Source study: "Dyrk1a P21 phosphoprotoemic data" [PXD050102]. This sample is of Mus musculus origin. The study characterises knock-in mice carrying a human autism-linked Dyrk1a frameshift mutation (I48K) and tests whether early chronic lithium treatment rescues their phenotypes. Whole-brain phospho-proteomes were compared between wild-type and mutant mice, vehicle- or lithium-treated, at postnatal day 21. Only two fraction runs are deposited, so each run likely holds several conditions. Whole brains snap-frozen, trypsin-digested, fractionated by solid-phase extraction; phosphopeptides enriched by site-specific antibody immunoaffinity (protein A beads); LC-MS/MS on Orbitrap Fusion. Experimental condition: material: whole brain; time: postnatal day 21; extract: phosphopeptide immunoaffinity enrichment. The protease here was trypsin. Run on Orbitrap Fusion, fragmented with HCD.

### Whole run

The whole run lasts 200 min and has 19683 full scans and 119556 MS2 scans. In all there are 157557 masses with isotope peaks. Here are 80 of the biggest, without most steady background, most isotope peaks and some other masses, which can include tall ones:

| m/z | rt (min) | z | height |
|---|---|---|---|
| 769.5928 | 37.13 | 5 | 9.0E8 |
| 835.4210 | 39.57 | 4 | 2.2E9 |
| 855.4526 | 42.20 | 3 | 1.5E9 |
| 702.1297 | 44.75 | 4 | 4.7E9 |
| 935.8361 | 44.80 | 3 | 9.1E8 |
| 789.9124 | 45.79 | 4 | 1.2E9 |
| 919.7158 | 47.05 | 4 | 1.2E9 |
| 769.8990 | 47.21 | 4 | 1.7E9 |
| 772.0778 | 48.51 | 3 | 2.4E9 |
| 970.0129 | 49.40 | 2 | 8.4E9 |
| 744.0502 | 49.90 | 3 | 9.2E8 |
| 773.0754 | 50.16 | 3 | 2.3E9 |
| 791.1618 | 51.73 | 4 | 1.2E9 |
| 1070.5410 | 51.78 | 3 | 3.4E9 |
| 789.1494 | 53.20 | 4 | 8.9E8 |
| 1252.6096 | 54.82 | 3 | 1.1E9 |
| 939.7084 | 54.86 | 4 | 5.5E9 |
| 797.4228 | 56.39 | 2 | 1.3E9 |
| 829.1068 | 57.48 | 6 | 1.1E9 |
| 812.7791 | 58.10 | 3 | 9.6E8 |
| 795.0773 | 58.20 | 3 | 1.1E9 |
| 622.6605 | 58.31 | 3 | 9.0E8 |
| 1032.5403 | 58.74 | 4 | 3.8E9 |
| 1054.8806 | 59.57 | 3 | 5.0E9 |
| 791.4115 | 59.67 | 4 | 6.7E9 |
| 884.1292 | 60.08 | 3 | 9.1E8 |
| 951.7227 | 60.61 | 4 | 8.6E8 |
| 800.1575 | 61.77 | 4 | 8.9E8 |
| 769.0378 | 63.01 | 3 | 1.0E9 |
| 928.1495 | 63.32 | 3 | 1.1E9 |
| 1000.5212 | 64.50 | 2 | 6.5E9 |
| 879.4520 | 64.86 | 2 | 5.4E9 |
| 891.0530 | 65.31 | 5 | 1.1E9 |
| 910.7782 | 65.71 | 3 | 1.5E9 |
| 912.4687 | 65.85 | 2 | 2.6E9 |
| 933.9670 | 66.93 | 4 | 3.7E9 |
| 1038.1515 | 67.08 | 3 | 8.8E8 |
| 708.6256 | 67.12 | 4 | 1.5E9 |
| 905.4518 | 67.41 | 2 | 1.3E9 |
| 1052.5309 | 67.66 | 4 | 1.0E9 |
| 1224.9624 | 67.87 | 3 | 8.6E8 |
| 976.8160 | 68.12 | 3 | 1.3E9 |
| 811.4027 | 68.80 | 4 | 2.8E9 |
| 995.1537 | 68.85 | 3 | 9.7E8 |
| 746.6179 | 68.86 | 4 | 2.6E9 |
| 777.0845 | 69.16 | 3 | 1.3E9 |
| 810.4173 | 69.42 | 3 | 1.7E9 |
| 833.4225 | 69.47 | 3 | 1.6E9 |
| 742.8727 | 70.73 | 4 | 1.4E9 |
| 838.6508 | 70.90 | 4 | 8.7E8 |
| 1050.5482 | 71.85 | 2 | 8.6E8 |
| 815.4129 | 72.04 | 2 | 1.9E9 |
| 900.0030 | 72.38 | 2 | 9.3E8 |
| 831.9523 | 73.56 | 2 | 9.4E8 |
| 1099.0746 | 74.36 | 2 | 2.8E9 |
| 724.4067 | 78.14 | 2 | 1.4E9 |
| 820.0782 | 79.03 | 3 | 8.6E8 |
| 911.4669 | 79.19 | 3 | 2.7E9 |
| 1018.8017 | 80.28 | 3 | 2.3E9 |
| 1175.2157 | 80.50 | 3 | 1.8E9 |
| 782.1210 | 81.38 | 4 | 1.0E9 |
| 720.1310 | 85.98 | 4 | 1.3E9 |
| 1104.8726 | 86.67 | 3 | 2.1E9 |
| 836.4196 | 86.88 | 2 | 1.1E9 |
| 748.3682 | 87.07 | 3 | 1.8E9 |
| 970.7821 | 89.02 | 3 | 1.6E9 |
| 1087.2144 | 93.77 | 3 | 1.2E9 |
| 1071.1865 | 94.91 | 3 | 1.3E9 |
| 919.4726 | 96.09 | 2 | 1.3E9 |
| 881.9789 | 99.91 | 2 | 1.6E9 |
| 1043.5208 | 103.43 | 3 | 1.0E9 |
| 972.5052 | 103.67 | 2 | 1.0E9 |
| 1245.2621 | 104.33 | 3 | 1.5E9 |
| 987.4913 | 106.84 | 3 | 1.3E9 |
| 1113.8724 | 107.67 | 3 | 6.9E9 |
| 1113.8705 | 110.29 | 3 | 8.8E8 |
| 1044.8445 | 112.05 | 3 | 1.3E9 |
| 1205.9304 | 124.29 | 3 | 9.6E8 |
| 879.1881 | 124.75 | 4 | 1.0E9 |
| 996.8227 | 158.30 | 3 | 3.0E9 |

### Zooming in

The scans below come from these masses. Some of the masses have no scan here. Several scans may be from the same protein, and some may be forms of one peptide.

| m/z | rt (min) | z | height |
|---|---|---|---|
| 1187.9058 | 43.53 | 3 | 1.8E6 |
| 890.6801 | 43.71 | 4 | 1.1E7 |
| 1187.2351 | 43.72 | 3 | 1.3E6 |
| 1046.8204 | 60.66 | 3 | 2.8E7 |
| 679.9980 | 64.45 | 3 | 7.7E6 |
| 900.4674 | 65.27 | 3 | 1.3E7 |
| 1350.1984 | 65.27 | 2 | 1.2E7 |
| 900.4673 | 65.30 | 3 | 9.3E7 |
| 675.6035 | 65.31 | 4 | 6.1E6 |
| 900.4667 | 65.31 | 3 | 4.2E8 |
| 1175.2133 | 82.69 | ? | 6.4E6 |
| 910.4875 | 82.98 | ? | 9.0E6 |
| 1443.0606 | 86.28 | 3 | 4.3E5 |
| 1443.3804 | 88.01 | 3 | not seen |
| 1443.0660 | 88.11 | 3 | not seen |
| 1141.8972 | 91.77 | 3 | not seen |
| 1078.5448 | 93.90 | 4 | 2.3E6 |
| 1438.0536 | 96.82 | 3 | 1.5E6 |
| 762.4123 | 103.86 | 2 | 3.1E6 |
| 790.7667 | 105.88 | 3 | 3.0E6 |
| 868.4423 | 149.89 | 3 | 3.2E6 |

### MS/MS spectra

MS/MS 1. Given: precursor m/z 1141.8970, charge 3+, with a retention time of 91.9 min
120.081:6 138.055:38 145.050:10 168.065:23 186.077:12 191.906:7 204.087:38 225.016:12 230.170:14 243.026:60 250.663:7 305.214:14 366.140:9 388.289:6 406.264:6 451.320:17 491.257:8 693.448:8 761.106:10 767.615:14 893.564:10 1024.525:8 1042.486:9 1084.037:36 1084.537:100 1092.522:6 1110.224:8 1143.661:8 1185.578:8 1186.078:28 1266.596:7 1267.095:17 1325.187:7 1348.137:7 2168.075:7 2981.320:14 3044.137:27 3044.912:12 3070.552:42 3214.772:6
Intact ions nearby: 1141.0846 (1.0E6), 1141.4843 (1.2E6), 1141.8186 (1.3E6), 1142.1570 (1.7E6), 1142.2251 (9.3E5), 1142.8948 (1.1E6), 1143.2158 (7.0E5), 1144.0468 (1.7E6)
Rank 1: (tmtpro)-K(tmtpro)DEDNS(ph)DEQESSGAVSYTVELK(tmtpro) selected as M+1
Confidence: very weak, 20%
Alternatives: (tmtpro)-K(tmtpro)DEDNSDEQESS(ph)GAVSYTVELK(tmtpro) selected as M+1 (very weak, 15%); (tmtpro)-K(tmtpro)DEDNSDEQES(ph)SGAVSYTVELK(tmtpro) selected as M+1 (very weak, 15%); anything else (weak, 50%)
The fragments leave the site open.
Annotated peaks, taking the likeliest candidate: {"305.214": "cleaved tag", "451.320": "y1", "693.448": "y3", "893.564": "y5", "1143.661": "y7", "1267.095": "b18-H3PO4++"}

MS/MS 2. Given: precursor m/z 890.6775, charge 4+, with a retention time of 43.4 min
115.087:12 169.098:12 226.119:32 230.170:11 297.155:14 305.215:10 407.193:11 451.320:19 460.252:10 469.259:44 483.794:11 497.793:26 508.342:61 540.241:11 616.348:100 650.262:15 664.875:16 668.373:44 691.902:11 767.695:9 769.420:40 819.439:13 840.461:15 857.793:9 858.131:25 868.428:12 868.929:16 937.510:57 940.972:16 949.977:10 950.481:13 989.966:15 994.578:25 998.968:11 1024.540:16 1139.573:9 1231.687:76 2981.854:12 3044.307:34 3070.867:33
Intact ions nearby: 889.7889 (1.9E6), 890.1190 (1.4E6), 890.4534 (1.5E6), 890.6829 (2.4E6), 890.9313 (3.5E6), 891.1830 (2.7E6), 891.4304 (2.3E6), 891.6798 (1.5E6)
Rank 1: (tmtpro)-HERPAVPGT(ph)PPPDC(cam)TPQAQDSPATC(cam)GK(tmtpro)
Confidence: very strong, 99%
Annotated peaks: {"169.098": "internal-PA", "226.119": "internal-PQ", "297.155": "internal-PQA", "305.215": "cleaved tag", "407.193": "internal-PPPD", "451.320": "y1", "460.252": "y6-H2O++", "469.259": "y6++", "497.793": "b6++", "508.342": "y2", "540.241": "internal-PQAQD", "616.348": "b9-H3PO4++", "664.875": "b10-H3PO4++", "668.373": "y3", "769.420": "y4", "819.439": "b13-H3PO4++", "840.461": "y5", "868.428": "b13++", "868.929": "b13++ isotope", "937.510": "y6", "949.977": "b15-H3PO4++", "950.481": "b15-H3PO4++ isotope", "989.966": "b15-H2O++", "994.578": "b6", "998.968": "b15++", "1024.540": "y7", "1139.573": "y8", "1231.687": "b9-H3PO4"}

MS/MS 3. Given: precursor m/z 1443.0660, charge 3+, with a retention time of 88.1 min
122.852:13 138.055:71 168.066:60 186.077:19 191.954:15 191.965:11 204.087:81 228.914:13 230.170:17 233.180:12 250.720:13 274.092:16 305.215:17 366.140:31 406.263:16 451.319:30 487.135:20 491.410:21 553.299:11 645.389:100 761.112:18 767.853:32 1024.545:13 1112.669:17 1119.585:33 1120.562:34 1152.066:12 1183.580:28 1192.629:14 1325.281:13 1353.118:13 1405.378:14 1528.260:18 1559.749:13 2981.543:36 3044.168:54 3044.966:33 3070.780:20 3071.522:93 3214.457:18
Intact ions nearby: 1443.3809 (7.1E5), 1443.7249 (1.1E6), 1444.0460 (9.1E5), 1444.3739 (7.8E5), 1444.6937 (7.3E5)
Rank 1: (tmtpro)-TVGT(ph)PIASVPGSTNTGTVPGSEK(tmtpro)DSDPM(ox)ETEEK(tmtpro)
Confidence: weak, 60%
Alternatives: anything else (weak, 40%)
Annotated peaks: {"305.215": "cleaved tag", "406.263": "b1", "451.319": "y1", "645.389": "b4-H3PO4", "1024.545": "b7", "1112.669": "b9-H3PO4", "1119.585": "y7-CH4SO", "1152.066": "y15++", "1183.580": "y7", "1192.629": "b9-H2O"}

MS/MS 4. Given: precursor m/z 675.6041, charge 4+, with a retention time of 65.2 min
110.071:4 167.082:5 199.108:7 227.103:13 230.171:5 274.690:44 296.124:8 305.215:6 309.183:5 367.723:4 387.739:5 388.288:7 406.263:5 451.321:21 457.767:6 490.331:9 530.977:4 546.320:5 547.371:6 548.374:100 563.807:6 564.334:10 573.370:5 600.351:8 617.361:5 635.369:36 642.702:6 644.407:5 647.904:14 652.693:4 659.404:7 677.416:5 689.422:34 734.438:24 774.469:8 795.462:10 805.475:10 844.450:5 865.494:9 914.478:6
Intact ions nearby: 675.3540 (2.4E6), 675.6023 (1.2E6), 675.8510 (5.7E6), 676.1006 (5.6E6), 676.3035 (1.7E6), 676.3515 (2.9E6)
Rank 1: (tmtpro)-TASAVAGK(tmtpro)T(ph)PDAS(ph)PEPK(tmtpro)
Confidence: very strong, 99%
Annotated peaks: {"199.108": "internal-PE-CO", "227.103": "internal-PE", "274.690": "y2++", "305.215": "cleaved tag", "387.739": "y4++", "406.263": "b1", "451.321": "y1", "457.767": "y6-H3PO4++", "490.331": "internal-GK(tmtpro)", "546.320": "b3-H2O", "548.374": "y2", "563.807": "y8-H3PO4++", "564.334": "b3", "617.361": "b4-H2O", "635.369": "b4", "647.904": "b8++", "659.404": "y3-H2O", "677.416": "y3", "689.422": "b9-H3PO4++", "734.438": "b5", "774.469": "y4", "795.462": "b11-H3PO4++", "805.475": "b6", "844.450": "b11++", "914.478": "b13-H3PO4++"}

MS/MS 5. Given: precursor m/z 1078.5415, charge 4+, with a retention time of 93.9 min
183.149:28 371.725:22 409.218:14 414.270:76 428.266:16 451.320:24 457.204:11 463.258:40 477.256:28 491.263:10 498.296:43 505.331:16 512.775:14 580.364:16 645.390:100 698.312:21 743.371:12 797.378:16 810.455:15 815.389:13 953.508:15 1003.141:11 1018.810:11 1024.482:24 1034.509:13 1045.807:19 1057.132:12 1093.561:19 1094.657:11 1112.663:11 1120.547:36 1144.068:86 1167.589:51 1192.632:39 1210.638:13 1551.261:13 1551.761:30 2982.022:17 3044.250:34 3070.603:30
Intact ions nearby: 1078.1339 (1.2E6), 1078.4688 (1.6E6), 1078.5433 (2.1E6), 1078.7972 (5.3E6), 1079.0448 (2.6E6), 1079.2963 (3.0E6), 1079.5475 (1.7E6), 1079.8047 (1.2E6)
Rank 1: (tmtpro)-TVGT(ph)PIASVPGSTNTGTVPGSEK(tmtpro)DSDPMETEEK(tmtpro)
Confidence: strong, 90%
Annotated peaks: {"451.320": "y1", "457.204": "internal-PGSTN", "505.331": "b2", "580.364": "y2", "645.390": "b4-H3PO4", "743.371": "b4", "810.455": "y4", "953.508": "b6", "1034.509": "y24+++", "1093.561": "b8-H2O", "1112.663": "b9-H3PO4", "1144.068": "y15++", "1167.589": "y7", "1192.632": "b9-H2O", "1210.638": "b9", "1551.261": "y24++", "1551.761": "y24++ isotope"}

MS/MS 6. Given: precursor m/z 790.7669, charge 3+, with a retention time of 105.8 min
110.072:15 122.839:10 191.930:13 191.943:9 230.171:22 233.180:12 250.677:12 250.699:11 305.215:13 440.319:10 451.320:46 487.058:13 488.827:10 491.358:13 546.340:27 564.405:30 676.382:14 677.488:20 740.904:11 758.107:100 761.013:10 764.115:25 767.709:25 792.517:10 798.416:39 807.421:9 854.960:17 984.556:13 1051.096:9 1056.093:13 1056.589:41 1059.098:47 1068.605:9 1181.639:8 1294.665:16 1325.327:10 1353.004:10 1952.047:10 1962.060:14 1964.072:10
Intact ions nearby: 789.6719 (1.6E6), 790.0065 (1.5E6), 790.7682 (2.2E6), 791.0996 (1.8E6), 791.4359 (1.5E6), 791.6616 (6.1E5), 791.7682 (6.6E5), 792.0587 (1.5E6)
Rank 1: (tmtpro)-GK(tmtpro)IS(ph)DEMEDIIK(tmtpro)
Confidence: very strong, 99%
Annotated peaks: {"305.215": "cleaved tag", "451.320": "y1", "488.827": "b4-H3PO4++", "546.340": "b5-H3PO4++", "564.405": "y2", "676.382": "b7-H3PO4++", "677.488": "y3", "740.904": "b8-H3PO4++", "758.107": "precursor-H3PO4+++", "792.517": "y4", "798.416": "b9-H3PO4++", "854.960": "b10-H3PO4++", "1181.639": "y7"}

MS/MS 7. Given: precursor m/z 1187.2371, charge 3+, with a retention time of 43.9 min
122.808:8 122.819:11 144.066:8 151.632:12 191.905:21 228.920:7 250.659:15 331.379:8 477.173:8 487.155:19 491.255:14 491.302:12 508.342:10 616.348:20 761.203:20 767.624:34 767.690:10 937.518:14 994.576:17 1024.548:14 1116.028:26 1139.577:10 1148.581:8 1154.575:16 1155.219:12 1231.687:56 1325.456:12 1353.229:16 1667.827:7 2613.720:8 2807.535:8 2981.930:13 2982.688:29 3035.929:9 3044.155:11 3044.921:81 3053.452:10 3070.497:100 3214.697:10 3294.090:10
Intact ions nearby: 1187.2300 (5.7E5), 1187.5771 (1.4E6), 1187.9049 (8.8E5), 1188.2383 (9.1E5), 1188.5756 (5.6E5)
The same neutral mass as scan 2, in a different charge state and at about the same time. Recurring here: scan 2's b6, y2, y6, y7 and y8.
Rank 1: (tmtpro)-HERPAVPGT(ph)PPPDC(cam)TPQAQDSPATC(cam)GK(tmtpro)
Confidence: weak, 60%
Alternatives: anything else (weak, 40%)
Annotated peaks: {"508.342": "y2", "616.348": "b9-H3PO4++", "937.518": "y6", "994.576": "b6", "1024.548": "y7", "1116.028": "y18++", "1139.577": "y8", "1154.575": "precursor-H3PO4+++", "1231.687": "b9-H3PO4"}

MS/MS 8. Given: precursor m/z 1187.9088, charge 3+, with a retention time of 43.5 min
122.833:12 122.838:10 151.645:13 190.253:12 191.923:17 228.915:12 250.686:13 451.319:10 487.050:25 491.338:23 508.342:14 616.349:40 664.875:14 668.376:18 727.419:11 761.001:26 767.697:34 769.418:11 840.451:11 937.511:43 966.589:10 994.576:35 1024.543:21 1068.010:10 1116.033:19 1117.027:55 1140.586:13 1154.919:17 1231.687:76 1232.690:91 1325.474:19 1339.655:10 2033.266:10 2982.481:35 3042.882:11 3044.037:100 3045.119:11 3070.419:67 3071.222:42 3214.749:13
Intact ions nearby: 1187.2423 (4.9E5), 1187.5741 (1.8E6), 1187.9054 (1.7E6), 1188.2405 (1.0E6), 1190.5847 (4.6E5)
Rank 1: (tmtpro)-HERPAVPGT(ph)PPPDC(cam)TPQAQDSPATC(cam)GK(tmtpro) selected as M+2
Confidence: moderate, 70%
Alternatives: (tmtpro)-HERPAVPGT(ph)PPPDC(cam)TPQAQ(deam)DSPATC(cam)GK(tmtpro) selected as M+1 (very weak, 15%)
Either deamidation, or the instrument picked a heavier isotope.
Annotated peaks, taking the likeliest candidate: {"451.319": "y1", "508.342": "y2", "616.349": "b9-H3PO4++", "664.875": "b10-H3PO4++", "668.376": "y3", "727.419": "b3", "769.418": "y4", "840.451": "y5", "937.511": "y6", "994.576": "b6", "1024.543": "y7", "1116.033": "y18++", "1231.687": "b9-H3PO4", "1232.690": "b9-H3PO4 isotope"}

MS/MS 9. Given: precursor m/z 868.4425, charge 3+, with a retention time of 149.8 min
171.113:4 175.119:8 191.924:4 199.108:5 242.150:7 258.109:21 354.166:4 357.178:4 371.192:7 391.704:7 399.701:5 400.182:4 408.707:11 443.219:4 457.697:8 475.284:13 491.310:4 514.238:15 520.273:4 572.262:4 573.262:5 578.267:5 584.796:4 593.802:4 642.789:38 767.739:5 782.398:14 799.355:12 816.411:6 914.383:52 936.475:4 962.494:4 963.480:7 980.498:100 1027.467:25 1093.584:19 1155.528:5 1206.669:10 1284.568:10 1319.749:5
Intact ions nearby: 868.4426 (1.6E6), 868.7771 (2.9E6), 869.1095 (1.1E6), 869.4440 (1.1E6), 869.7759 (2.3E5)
Rank 1: (tmtpro)-TS(ph)PEDLQELLLPTPLEMHR
Confidence: moderate, 65%
Alternatives: (tmtpro)-T(ph)SPEDLQELLLPTPLEMHR (very weak, 30%)
The fragments leave the site open.
Annotated peaks, taking the likeliest candidate: {"171.113": "internal-PT-CO", "175.119": "y1", "199.108": "internal-PT", "242.150": "internal-LQ", "258.109": "internal-QE", "357.178": "internal-DLQ", "371.192": "internal-LQE", "391.704": "y6++", "443.219": "y3", "475.284": "b2-H3PO4", "572.262": "y4", "573.262": "b2", "782.398": "y6", "799.355": "b4", "816.411": "b5-H3PO4", "914.383": "b5", "962.494": "y8-H2O", "963.480": "y8-NH3", "980.498": "y8", "1027.467": "b6", "1093.584": "y9", "1155.528": "b7", "1206.669": "y10", "1284.568": "b8", "1319.749": "y11"}

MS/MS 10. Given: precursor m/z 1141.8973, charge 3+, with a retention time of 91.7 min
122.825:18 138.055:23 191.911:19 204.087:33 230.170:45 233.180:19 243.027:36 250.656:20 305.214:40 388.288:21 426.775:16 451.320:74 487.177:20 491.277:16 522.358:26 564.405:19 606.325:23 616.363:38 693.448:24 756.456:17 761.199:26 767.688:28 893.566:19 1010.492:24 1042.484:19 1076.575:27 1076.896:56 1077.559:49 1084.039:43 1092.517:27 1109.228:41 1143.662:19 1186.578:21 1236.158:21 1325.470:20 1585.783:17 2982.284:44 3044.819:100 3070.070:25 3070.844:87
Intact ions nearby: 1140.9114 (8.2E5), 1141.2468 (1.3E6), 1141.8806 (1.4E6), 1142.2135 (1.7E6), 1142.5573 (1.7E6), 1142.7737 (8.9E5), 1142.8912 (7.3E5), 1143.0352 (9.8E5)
Rank 1: (tmtpro)-K(tmtpro)DEDN(deam)S(ph)DEQESSGAVSYTVELK(tmtpro)
Confidence: moderate, 80%
Alternatives: anything else (very weak, 20%)
Annotated peaks: {"305.214": "cleaved tag", "426.775": "b2++", "451.320": "y1", "564.405": "y2", "606.325": "b5++", "693.448": "y3", "893.566": "y5", "1042.484": "b14-H3PO4++", "1109.228": "precursor-H3PO4+++", "1143.662": "y7"}

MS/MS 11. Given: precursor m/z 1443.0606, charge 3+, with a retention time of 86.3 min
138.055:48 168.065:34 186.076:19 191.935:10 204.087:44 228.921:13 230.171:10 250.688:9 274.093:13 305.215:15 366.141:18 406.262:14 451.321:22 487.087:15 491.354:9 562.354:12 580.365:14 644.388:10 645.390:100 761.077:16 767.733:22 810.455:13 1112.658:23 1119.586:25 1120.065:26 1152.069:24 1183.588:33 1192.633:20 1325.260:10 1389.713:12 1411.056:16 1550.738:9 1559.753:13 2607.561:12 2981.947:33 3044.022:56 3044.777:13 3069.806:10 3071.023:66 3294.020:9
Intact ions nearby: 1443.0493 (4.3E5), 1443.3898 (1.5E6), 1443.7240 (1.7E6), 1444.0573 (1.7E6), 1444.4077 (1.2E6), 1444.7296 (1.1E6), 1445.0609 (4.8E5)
Against scan 5, this peptide measures about 16.02 Da heavier. The peaks in common include that scan's y1, y2 and y4. Shifted by that mass, divided by the ion's charge: that scan's y7 to 1183.588, y15++ to 1152.069.
Rank 1: (tmtpro)-TVGT(ph)PIASVPGSTNTGTVPGSEK(tmtpro)DSDPM(ox)ETEEK(tmtpro)
Confidence: strong, 85%
Alternatives: anything else (very weak, 15%)
Annotated peaks: {"305.215": "cleaved tag", "406.262": "b1", "451.321": "y1", "562.354": "b3", "580.365": "y2", "645.390": "b4-H3PO4", "810.455": "y4", "1112.658": "b9-H3PO4", "1119.586": "y7-CH4SO", "1120.065": "y15-CH4SO++", "1152.069": "y15++", "1183.588": "y7", "1192.633": "b9-H2O", "1550.738": "y24-NH3++"}

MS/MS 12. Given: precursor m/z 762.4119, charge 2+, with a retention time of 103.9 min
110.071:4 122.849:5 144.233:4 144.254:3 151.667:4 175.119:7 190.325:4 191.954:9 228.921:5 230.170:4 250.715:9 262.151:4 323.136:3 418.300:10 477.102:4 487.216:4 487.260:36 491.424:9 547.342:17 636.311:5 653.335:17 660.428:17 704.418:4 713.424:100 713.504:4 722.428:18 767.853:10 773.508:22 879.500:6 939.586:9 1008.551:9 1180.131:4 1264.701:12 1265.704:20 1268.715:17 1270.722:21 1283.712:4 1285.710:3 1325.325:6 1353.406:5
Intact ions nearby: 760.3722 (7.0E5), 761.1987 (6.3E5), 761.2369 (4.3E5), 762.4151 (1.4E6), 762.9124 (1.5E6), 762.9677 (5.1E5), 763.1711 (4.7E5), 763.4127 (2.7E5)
Rank 1: (tmtpro)-LEILPS(ph)PQSR
Confidence: very strong, 99%
Annotated peaks: {"175.119": "y1", "262.151": "y2", "418.300": "b1", "487.260": "y4", "547.342": "b2", "653.335": "y6-H3PO4", "660.428": "b3", "713.424": "precursor-H3PO4++", "773.508": "b4", "879.500": "y8-H3PO4", "939.586": "b6-H3PO4", "1008.551": "y9-H3PO4"}

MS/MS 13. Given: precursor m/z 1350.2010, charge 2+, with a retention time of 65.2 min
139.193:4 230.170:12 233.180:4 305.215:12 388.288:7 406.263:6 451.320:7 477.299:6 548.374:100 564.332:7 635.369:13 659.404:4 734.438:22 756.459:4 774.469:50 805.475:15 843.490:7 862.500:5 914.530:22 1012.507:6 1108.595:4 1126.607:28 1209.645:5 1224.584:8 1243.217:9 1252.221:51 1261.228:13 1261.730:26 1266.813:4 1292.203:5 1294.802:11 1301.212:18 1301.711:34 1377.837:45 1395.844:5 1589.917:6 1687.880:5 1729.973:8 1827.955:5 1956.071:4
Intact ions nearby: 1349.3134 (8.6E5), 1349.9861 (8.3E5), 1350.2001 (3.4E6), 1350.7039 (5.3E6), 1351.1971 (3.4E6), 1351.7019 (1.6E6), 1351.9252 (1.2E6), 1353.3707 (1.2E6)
Same neutral mass as scan 4, at another charge and at about the same time. Recurring here: that scan's b1, b3, b4, b5, b6, y1, y2 and y4.
Rank 1: (tmtpro)-TASAVAGK(tmtpro)T(ph)PDAS(ph)PEPK(tmtpro)
Confidence: very strong, 99%
Annotated peaks: {"305.215": "cleaved tag", "406.263": "b1", "451.320": "y1", "477.299": "b2", "548.374": "y2", "564.332": "b3", "635.369": "b4", "659.404": "y3-H2O", "734.438": "b5", "756.459": "y4-H2O", "774.469": "y4", "805.475": "b6", "843.490": "y5-H3PO4", "862.500": "b7", "914.530": "y6-H3PO4", "1012.507": "y6", "1126.607": "y8-H3PO4", "1224.584": "y8", "1266.813": "a8", "1294.802": "b8", "1301.212": "precursor-H3PO4++", "1301.711": "precursor-H3PO4++ isotope", "1377.837": "b9-H3PO4", "1589.917": "b11-H3PO4", "1687.880": "b11", "1827.955": "b13-H3PO4"}

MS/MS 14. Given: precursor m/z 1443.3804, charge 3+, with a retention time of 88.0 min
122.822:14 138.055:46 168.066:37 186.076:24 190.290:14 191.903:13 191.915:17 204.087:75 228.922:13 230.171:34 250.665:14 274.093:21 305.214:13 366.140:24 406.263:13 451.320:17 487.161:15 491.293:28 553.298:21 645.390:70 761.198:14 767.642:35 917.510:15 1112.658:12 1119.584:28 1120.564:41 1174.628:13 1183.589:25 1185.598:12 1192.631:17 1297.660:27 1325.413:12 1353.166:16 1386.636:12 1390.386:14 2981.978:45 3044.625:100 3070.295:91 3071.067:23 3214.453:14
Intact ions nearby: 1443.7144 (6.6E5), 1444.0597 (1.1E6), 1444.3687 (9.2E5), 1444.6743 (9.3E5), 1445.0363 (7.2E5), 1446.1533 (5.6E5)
Rank 1: (tmtpro)-TVGT(ph)PIASVPGSTNTGTVPGSEK(tmtpro)DSDPM(ox)ETEEK(tmtpro) selected as M+1
Confidence: weak, 55%
Alternatives: anything else (weak, 45%)
Annotated peaks: {"305.214": "cleaved tag", "406.263": "b1", "451.320": "y1", "645.390": "b4-H3PO4", "1112.658": "b9-H3PO4", "1119.584": "y7-CH4SO", "1183.589": "y7", "1192.631": "b9-H2O"}

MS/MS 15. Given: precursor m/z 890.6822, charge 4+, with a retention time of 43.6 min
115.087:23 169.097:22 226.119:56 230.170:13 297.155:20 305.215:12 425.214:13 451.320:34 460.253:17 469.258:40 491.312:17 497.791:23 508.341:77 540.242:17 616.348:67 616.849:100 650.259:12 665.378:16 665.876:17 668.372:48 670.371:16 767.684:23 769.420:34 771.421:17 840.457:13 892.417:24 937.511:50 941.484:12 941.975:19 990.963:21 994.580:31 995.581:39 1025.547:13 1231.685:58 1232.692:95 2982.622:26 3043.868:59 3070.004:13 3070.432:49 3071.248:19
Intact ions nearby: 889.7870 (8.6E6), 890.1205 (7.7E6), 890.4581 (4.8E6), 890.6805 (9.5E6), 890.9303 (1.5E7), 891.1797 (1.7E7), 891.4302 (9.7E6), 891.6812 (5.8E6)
Same precursor as scan 2 and at about the same time. The peaks in common include that scan's b6++, y1, y2, y3, y4, y5, y6 and y6++.
Rank 1: (tmtpro)-HERPAVPGT(ph)PPPDC(cam)TPQAQDSPATC(cam)GK(tmtpro)
Confidence: strong, 85%
Alternatives: anything else (very weak, 15%)
Annotated peaks: {"297.155": "internal-PQA", "305.215": "cleaved tag", "425.214": "internal-PQAQ", "451.320": "y1", "460.253": "y6-H2O++", "469.258": "y6++", "491.312": "y2-NH3", "497.791": "b6++", "508.341": "y2", "540.242": "internal-PQAQD", "616.348": "b9-H3PO4++", "616.849": "b9-H3PO4++ isotope", "668.372": "y3", "769.420": "y4", "840.457": "y5", "937.511": "y6", "994.580": "b6", "1231.685": "b9-H3PO4"}

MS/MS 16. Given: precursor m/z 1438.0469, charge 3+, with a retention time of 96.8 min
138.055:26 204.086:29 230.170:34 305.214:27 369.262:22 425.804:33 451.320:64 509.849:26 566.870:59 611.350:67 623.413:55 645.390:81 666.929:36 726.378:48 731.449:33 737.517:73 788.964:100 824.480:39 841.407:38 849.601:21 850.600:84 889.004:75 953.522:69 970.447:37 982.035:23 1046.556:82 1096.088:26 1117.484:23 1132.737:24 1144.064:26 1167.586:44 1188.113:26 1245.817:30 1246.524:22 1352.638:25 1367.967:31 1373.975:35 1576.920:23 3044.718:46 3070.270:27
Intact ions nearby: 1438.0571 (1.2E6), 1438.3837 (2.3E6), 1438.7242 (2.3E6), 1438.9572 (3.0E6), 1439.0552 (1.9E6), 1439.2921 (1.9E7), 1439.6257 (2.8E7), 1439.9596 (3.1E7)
Rank 1: (tmtpro)-TVGT(ph)PIASVPGSTNTGTVPGSEK(tmtpro)DSDPMETEEK(tmtpro) selected as M+1
Confidence: very weak, 35%
Alternatives: (tmtpro)-TVGT(ph)PIASVPGSTN(deam)TGTVPGSEK(tmtpro)DSDPMETEEK(tmtpro) (very weak, 20%); anything else (weak, 45%)
Either deamidation, or the instrument picked a heavier isotope.
Annotated peaks, taking the likeliest candidate: {"305.214": "cleaved tag", "451.320": "y1", "645.390": "b4-H3PO4", "953.522": "b6", "1144.064": "y15++", "1167.586": "y7", "1352.638": "y9-NH3"}

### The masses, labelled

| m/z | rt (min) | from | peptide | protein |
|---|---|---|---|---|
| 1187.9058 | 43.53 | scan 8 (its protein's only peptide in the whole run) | (tmtpro)-HERPAVPGT(ph)PPPDC(cam)TPQAQDSPATC(cam)GK(tmtpro) selected as M+2 (uncertain) | Eif2ak4 (rests on one peptide) |
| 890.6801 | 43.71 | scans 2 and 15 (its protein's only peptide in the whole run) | (tmtpro)-HERPAVPGT(ph)PPPDC(cam)TPQAQDSPATC(cam)GK(tmtpro) | Eif2ak4 (rests on one peptide) |
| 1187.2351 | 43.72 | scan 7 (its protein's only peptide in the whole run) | (tmtpro)-HERPAVPGT(ph)PPPDC(cam)TPQAQDSPATC(cam)GK(tmtpro) (uncertain) | Eif2ak4, if the peptide is right (rests on one peptide) |
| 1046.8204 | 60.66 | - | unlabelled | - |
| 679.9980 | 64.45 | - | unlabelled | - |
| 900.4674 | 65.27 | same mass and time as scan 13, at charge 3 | (tmtpro)-TASAVAGK(tmtpro)T(ph)PDAS(ph)PEPK(tmtpro) | Psmd1 |
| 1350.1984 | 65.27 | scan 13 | (tmtpro)-TASAVAGK(tmtpro)T(ph)PDAS(ph)PEPK(tmtpro) | Psmd1 |
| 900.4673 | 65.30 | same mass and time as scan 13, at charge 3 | (tmtpro)-TASAVAGK(tmtpro)T(ph)PDAS(ph)PEPK(tmtpro) | Psmd1 |
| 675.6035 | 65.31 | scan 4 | (tmtpro)-TASAVAGK(tmtpro)T(ph)PDAS(ph)PEPK(tmtpro) | Psmd1 |
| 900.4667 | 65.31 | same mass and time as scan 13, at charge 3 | (tmtpro)-TASAVAGK(tmtpro)T(ph)PDAS(ph)PEPK(tmtpro) | Psmd1 |
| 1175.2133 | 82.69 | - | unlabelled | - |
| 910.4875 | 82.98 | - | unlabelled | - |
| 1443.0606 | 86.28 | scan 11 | (tmtpro)-TVGT(ph)PIASVPGSTNTGTVPGSEK(tmtpro)DSDPM(ox)ETEEK(tmtpro) | Psmd1 |
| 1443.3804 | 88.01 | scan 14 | (tmtpro)-TVGT(ph)PIASVPGSTNTGTVPGSEK(tmtpro)DSDPM(ox)ETEEK(tmtpro) selected as M+1 (uncertain) | Psmd1, if the peptide is right |
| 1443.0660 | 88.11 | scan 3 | (tmtpro)-TVGT(ph)PIASVPGSTNTGTVPGSEK(tmtpro)DSDPM(ox)ETEEK(tmtpro) (uncertain) | Psmd1, if the peptide is right |
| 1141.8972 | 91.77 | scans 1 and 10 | (tmtpro)-K(tmtpro)DEDN(deam)S(ph)DEQESSGAVSYTVELK(tmtpro) (uncertain) | Grip2, if the peptide is right |
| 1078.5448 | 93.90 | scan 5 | (tmtpro)-TVGT(ph)PIASVPGSTNTGTVPGSEK(tmtpro)DSDPMETEEK(tmtpro) | Psmd1 |
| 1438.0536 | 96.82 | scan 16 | (tmtpro)-TVGT(ph)PIASVPGSTNTGTVPGSEK(tmtpro)DSDPMETEEK(tmtpro) selected as M+1 (only a guess) | Psmd1, if the peptide is right |
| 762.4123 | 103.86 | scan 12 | (tmtpro)-LEILPS(ph)PQSR | Grip2 |
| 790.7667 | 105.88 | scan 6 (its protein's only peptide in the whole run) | (tmtpro)-GK(tmtpro)IS(ph)DEMEDIIK(tmtpro) | Ggct (rests on one peptide) |
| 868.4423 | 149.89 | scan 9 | (tmtpro)-TS(ph)PEDLQELLLPTPLEMHR (site uncertain) | Grip2 |

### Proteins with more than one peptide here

- Scans 4, 5, 11 and 13: 2 peptides of 26S proteasome non-ATPase regulatory subunit 1 (Psmd1, Q3TXS7). These scans cover residues 270-319 of its 953 residues. Scans 3, 14 and 16 may belong here too.
- Scans 9 and 12: 2 peptides of Glutamate receptor interacting protein 2 (Grip2, G3XA20). These scans cover residues 331-340 and 923-941 of its 1042 residues. Scans 1 and 10 may belong here too.